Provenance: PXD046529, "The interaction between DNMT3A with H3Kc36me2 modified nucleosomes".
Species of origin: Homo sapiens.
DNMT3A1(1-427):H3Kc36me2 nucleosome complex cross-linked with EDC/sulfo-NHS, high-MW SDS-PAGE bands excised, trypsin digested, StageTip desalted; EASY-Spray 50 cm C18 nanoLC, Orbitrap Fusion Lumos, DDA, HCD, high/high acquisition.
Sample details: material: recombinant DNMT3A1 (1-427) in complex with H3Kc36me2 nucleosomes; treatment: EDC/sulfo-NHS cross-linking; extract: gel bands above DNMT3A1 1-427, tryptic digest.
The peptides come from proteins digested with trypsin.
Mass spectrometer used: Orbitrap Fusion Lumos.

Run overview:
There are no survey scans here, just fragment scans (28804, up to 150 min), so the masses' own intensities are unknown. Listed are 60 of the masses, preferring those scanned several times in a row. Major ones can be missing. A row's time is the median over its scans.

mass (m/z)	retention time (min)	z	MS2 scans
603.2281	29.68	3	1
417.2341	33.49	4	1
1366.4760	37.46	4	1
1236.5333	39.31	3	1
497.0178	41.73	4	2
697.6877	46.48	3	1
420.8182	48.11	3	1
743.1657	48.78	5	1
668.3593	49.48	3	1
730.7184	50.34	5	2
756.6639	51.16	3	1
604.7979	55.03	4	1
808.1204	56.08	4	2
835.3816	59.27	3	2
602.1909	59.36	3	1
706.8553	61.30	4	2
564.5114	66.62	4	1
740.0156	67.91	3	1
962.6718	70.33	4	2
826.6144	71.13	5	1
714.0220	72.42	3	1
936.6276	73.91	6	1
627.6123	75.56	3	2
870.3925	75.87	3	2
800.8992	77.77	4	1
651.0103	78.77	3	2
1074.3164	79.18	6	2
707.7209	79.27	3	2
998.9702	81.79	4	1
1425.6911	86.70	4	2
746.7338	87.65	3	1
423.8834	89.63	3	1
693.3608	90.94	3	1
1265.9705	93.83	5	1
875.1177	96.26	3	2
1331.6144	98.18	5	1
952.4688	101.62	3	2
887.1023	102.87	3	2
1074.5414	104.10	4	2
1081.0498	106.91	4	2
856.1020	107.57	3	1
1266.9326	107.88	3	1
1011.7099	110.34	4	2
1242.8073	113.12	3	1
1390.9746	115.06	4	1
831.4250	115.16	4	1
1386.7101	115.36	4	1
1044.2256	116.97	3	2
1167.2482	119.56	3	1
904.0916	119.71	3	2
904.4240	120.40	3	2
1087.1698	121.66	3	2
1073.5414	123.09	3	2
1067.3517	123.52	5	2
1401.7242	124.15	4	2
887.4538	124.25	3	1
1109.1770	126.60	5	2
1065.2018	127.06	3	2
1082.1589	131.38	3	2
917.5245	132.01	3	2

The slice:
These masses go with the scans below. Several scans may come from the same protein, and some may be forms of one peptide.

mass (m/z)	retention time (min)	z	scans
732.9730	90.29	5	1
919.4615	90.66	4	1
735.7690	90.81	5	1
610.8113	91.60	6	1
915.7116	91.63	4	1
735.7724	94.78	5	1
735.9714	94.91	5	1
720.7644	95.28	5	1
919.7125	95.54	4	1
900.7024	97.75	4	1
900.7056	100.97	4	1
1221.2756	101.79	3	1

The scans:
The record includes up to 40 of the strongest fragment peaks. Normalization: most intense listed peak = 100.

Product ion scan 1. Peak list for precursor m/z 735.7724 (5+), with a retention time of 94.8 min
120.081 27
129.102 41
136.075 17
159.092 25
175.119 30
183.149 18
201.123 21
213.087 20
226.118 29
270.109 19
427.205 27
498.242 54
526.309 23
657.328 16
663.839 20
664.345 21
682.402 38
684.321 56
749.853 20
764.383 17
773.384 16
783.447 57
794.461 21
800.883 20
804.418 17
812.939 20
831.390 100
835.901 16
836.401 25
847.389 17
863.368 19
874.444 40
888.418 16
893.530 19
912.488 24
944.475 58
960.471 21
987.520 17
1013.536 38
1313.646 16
What each peak is: no assignments
ID: unassigned

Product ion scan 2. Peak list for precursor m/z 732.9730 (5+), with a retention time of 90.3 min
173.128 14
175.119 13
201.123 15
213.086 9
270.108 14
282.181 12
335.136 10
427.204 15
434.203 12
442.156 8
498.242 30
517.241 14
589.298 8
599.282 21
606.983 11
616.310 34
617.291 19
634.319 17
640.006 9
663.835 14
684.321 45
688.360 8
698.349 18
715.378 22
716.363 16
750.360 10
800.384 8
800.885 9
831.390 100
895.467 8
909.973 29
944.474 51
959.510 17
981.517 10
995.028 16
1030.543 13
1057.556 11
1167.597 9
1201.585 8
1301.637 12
What each peak is:
- y1 +R, 175.119
- y3 +HD, 427.204
- y4 +A, 498.242
- y5 +W, 684.321
- y6 +F, 831.390
- y7 +I, 944.474
- y8 +I, 1057.556
- y11^2 +GPD, 663.835
- y14^2 +TGD, 800.384
- b2 +VT, 201.123
- b21^2, 1167.597
- b3-H2O, 282.181
- b11-H2O, 1301.637
- b12-H2O^2, 715.378
- a2, 173.128
- internal PD, 213.086
- internal DGP, 270.108
- y14^2 13C, 800.885
ID: VTVEHPDK[+42.0106]LEEKFPQVAATGDGPDIIFWAHDR selected as M+1, moderate; else VTVEHPDKLEEK[+42.0106]FPQVAATGDGPDIIFWAHDR selected as M+1, very low

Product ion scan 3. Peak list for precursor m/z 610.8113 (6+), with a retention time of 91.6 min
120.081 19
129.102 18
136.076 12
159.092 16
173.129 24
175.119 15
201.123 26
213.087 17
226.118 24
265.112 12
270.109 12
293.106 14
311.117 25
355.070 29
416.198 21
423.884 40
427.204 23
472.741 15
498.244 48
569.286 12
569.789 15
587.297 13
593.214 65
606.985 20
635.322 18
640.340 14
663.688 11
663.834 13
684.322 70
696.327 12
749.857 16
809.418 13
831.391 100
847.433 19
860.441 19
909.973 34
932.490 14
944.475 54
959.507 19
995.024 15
What each peak is:
- y1 +R, 175.119
- y3 +HD, 427.204
- y4 +A, 498.244
- y5 +W, 684.322
- y6 +F, 831.391
- y6^2, 416.198
- y7 +I, 944.475
- y7^2, 472.741
- y10^2 +PDI, 635.322
- y10^3, 423.884
- y11^2 +G, 663.834
- y13^2 +GD, 749.857
- b2 +VT, 201.123
- b16^3, 640.340
- b10-NH3^2, 587.297
- a2, 173.129
- internal PD, 213.087
- internal PQ, 226.118
- internal DGP, 270.109
- imm. F, 120.081
- imm. W, 159.092
ID: VTVEHPDK[+42.0106]LEEKFPQVAATGDGPDIIFWAHDR, very low; else VTVEHPDKLEEK[+42.0106]FPQVAATGDGPDIIFWAHDR, very low

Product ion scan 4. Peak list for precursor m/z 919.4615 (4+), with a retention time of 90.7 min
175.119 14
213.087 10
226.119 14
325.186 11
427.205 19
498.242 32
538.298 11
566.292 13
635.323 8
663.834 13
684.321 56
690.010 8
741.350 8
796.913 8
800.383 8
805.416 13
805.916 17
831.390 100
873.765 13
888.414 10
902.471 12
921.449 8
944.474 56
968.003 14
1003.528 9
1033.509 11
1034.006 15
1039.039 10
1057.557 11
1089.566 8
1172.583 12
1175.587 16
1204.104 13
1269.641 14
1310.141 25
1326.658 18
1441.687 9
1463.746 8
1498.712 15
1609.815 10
What each peak is: no assignments
ID: unidentified

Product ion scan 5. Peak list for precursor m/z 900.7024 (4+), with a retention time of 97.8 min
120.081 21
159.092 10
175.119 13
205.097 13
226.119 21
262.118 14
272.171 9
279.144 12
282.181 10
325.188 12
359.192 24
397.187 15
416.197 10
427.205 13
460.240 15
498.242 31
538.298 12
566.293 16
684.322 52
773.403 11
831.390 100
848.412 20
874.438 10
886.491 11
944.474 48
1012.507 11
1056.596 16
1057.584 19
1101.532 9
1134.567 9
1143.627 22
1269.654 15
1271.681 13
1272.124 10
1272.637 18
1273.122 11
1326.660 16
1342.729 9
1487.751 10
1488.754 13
What each peak is:
- y1 +R, 175.119
- y3 +HD, 427.205
- y4 +A, 498.242
- y5 +W, 684.322
- y6 +F, 831.390
- y6^2, 416.197
- y7 +I, 944.474
- y11, 1326.660
- b5, 566.293
- b24^2, 1272.124
- b24^3, 848.412
- b3-H2O, 282.181
- a5, 538.298
- internal PQ, 226.119
- internal PQV, 325.188
- imm. F, 120.081
- imm. W, 159.092
- b24^2 13C, 1272.637
ID: VTVEHPDKLE[-18.0106]EKFPQVAATGDGPDIIFWAHDR, very low; else VTVEHPDKLEE[-18.0106]KFPQVAATGDGPDIIFWAHDR, very low; else VTVEHPD[-18.0106]KLEEKFPQVAATGDGPDIIFWAHDR, very low; else VTVEHPDKLEEKFPQVAATGD[-18.0106]GPDIIFWAHDR, very low

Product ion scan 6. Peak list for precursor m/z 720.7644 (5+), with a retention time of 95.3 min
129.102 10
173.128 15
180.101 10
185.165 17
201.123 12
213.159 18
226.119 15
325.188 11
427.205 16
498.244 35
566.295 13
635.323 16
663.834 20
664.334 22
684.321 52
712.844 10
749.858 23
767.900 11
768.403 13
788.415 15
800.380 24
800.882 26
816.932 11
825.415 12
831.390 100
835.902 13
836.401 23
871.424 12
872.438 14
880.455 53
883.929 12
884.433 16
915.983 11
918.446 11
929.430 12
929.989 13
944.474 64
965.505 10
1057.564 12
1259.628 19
What each peak is:
- y3 +HDR, 427.205
- y4 +A, 498.244
- y5 +W, 684.321
- y6 +F, 831.390
- y7 +I, 944.474
- y8 +I, 1057.564
- y10^2 +PD, 635.323
- y11^2 +G, 663.834
- y13^2 +GD, 749.858
- y14^2 +T, 800.380
- y15^2 +A, 835.902
- y16^2 +A, 871.424
- b2 +VT, 201.123
- b5 +VEH, 566.295
- b11, 1259.628
- b13^2 +KF, 767.900
- b15^2 +PQ, 880.455
- b16^2 +V, 929.989
- b17^2 +A, 965.505
- a2, 173.128
- internal PQ, 226.119
- internal PQV, 325.188
- y11^2 13C, 664.334
- b13^2 13C, 768.403
- y14^2 13C, 800.882
- y15^2 13C, 836.401
ID: VTVEHPDKLE[-18.0106]EKFPQVAATGDGPDIIFWAHDR, very low; else VTVEHPDKLEE[-18.0106]KFPQVAATGDGPDIIFWAHDR, very low; else VTVEHPD[-18.0106]KLEEKFPQVAATGDGPDIIFWAHDR, very low

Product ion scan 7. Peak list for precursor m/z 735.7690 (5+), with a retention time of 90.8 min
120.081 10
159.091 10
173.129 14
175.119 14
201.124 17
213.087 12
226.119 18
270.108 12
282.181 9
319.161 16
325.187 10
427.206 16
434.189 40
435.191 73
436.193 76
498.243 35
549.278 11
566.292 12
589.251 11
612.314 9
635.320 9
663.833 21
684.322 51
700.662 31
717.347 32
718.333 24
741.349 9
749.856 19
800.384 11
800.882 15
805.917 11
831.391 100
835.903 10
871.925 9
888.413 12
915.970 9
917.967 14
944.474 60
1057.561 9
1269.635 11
What each peak is: no assignments
ID: no peptide assigned

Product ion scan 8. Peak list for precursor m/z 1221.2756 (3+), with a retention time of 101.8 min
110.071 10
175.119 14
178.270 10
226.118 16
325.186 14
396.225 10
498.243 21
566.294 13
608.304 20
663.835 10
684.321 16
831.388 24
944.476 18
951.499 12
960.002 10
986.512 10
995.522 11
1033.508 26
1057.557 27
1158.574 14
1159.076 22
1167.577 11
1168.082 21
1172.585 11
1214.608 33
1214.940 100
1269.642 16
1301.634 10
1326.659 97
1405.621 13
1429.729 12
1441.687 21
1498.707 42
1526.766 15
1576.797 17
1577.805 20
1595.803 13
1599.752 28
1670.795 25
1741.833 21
What each peak is:
- y1 +R, 175.119
- y4 +AHD, 498.243
- y5 +W, 684.321
- y6 +F, 831.388
- y7 +I, 944.476
- y8 +I, 1057.557
- y9 +D, 1172.585
- y10 +P, 1269.642
- y11 +G, 1326.659
- y11^2, 663.835
- y12 +D, 1441.687
- y13 +G, 1498.707
- y14 +T, 1599.752
- y15 +A, 1670.795
- y16 +A, 1741.833
- y19^2 +PQV, 1033.508
- y27^2, 1526.766
- b5, 608.304
- b16^2, 960.002
- b17^2 +A, 995.522
- b21^2, 1167.577
- b11-H2O, 1301.634
- b12-H2O, 1429.729
- b13-H2O, 1576.797
- b17-H2O^2, 986.512
- b21-H2O^2, 1158.574
- b21-NH3^2, 1159.076
- prec-H2O^3, 1214.608
- prec-NH3^3, 1214.940
- internal PQ, 226.118
- internal PQV, 325.186
- internal PQVA, 396.225
- imm. H, 110.071
- b21^2 13C, 1168.082
- b13-H2O 13C, 1577.805
ID: [+42.0106]-VTVEHPDKLEEKFPQVAATGDGPDIIFWAHDR selected as M+2, high; else VTVEHPDK[+42.0106]LEEKFPQVAATGDGPDIIFWAHDR selected as M+2, very low

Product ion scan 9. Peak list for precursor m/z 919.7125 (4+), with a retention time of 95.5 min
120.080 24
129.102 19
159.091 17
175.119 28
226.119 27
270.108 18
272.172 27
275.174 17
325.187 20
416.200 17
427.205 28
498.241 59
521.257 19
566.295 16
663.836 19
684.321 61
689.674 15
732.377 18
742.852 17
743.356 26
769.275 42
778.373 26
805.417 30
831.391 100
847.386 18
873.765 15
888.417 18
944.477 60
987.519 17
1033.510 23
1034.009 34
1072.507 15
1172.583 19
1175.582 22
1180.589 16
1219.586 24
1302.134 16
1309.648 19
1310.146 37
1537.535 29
What each peak is:
- y1 +R, 175.119
- y3 +HD, 427.205
- y4 +A, 498.241
- y5 +W, 684.321
- y6 +F, 831.391
- y6^2, 416.200
- y7 +I, 944.477
- y9 +DI, 1172.583
- y11^2 +GP, 663.836
- y19^2, 1033.510
- b5, 566.295
- b7 +PD, 778.373
- b12^2, 732.377
- b21^2, 1175.582
- b24^2 +GPD, 1310.146
- b24^3, 873.765
- y11-NH3, 1309.648
- internal PQ, 226.119
- internal DGP, 270.108
- internal PQV, 325.187
- imm. F, 120.080
- imm. W, 159.091
- y19^2 13C, 1034.009
ID: VTVEHPDKLEEK[+58.0055]FPQVAATGDGPDIIFWAHDR, very low; else VTVEHPDK[+58.0055]LEEKFPQVAATGDGPDIIFWAHDR, very low

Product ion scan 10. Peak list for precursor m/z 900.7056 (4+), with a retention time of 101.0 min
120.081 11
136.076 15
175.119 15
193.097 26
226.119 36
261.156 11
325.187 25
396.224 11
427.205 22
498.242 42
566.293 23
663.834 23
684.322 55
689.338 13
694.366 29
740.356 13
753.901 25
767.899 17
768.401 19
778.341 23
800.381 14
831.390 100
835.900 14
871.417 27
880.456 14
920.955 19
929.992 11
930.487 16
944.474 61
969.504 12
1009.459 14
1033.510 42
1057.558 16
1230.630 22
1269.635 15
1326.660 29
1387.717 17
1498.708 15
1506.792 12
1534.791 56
What each peak is:
- y1 +R, 175.119
- y3 +HD, 427.205
- y4 +A, 498.242
- y5 +W, 684.322
- y6 +F, 831.390
- y7 +I, 944.474
- y8 +I, 1057.558
- y10 +PD, 1269.635
- y11 +G, 1326.660
- y11^2, 663.834
- y13 +GD, 1498.708
- y14^2 +T, 800.381
- y15^2 +A, 835.900
- y16^2 +A, 871.417
- y17^2 +V, 920.955
- y19^2 +PQ, 1033.510
- y19^3, 689.338
- b5, 566.293
- b12, 1387.717
- b12^2, 694.366
- b13 +F, 1534.791
- b13^2, 767.899
- b15^2 +PQ, 880.456
- b16^2 +V, 929.992
- a13, 1506.792
- internal PQ, 226.119
- internal PQV, 325.187
- internal PQVA, 396.224
- imm. F, 120.081
- b13^2 13C, 768.401
- b16^2 13C, 930.487
ID: VTVEHPDKLE[-18.0106]EKFPQVAATGDGPDIIFWAHDR, very low; else VTVEHPDKLEE[-18.0106]KFPQVAATGDGPDIIFWAHDR, very low; else VTVEHPD[-18.0106]KLEEKFPQVAATGDGPDIIFWAHDR, very low

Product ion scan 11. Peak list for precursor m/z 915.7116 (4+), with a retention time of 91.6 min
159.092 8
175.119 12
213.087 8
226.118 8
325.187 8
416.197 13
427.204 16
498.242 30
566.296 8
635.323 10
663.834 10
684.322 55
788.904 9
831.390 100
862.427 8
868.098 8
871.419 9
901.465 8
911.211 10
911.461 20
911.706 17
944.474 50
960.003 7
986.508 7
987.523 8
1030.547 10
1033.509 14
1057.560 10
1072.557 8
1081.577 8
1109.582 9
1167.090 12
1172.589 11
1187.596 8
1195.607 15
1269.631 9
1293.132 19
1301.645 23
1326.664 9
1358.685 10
What each peak is:
- y1 +R, 175.119
- y3 +HD, 427.204
- y4 +A, 498.242
- y5 +W, 684.322
- y6 +F, 831.390
- y6^2, 416.197
- y7 +I, 944.474
- y8 +I, 1057.560
- y9 +D, 1172.589
- y10 +P, 1269.631
- y10^2, 635.323
- y11 +G, 1326.664
- y11^2, 663.834
- y16^2, 871.419
- y19^2 +PQV, 1033.509
- y31^3, 1187.596
- b5, 566.296
- b16^2, 960.003
- b25^2, 1358.685
- b11-H2O, 1301.645
- b13-H2O^2, 788.904
- b15-H2O^2, 901.465
- b17-H2O^2, 986.508
- b19-H2O^2, 1072.557
- b24-H2O^2, 1293.132
- prec-H2O^4, 911.211
- prec-NH3^4, 911.461
- internal PD, 213.087
- internal PQ, 226.118
- internal PQV, 325.187
- imm. W, 159.092
- prec-NH3^4 13C, 911.706
ID: VTVEHPDK[+42.0106]LEEKFPQVAATGDGPDIIFWAHDR, very low; else VTVEHPDKLEEK[+42.0106]FPQVAATGDGPDIIFWAHDR, very low

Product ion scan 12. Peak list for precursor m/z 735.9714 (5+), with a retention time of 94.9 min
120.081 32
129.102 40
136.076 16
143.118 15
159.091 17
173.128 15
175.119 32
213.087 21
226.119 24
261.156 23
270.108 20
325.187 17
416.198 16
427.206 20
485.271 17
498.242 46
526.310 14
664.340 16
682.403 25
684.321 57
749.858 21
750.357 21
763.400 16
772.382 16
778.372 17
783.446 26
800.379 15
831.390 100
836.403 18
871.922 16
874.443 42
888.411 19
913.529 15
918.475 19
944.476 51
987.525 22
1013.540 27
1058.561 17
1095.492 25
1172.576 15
What each peak is:
- y1 +R, 175.119
- y3 +HD, 427.206
- y4 +A, 498.242
- y5 +W, 684.321
- y6 +F, 831.390
- y6^2, 416.198
- y7 +I, 944.476
- y9 +DI, 1172.576
- y13^2, 749.858
- y14^2 +T, 800.379
- b7, 778.372
- a2, 173.128
- internal PD, 213.087
- internal PQ, 226.119
- internal DGP, 270.108
- internal PQV, 325.187
- imm. F, 120.081
- imm. W, 159.091
- y13^2 13C, 750.357
ID: VTVEHPDKLEEK[+58.0055]FPQVAATGDGPDIIFWAHDR, very low; else VTVEHPDK[+58.0055]LEEKFPQVAATGDGPDIIFWAHDR, very low

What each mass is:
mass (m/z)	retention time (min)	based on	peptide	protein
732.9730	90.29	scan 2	VTVEHPDK[+42.0106]LEEKFPQVAATGDGPDIIFWAHDR selected as M+1 (site uncertain)	malE
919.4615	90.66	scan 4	no label	-
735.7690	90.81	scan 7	no label	-
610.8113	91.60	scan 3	VTVEHPDK[+42.0106]LEEKFPQVAATGDGPDIIFWAHDR (only a guess)	malE, if the peptide is right
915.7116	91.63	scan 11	VTVEHPDK[+42.0106]LEEKFPQVAATGDGPDIIFWAHDR (only a guess)	malE, if the peptide is right
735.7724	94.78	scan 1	no label	-
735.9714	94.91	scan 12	VTVEHPDKLEEK[+58.0055]FPQVAATGDGPDIIFWAHDR (only a guess)	malE, if the peptide is right
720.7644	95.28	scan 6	VTVEHPDKLE[-18.0106]EKFPQVAATGDGPDIIFWAHDR (site uncertain)	malE
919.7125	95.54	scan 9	VTVEHPDKLEEK[+58.0055]FPQVAATGDGPDIIFWAHDR (only a guess)	malE, if the peptide is right
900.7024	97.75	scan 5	VTVEHPDKLE[-18.0106]EKFPQVAATGDGPDIIFWAHDR (only a guess)	malE, if the peptide is right
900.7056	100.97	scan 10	VTVEHPDKLE[-18.0106]EKFPQVAATGDGPDIIFWAHDR (only a guess)	malE, if the peptide is right
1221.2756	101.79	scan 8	[+42.0106]-VTVEHPDKLEEKFPQVAATGDGPDIIFWAHDR selected as M+2 (site uncertain)	malE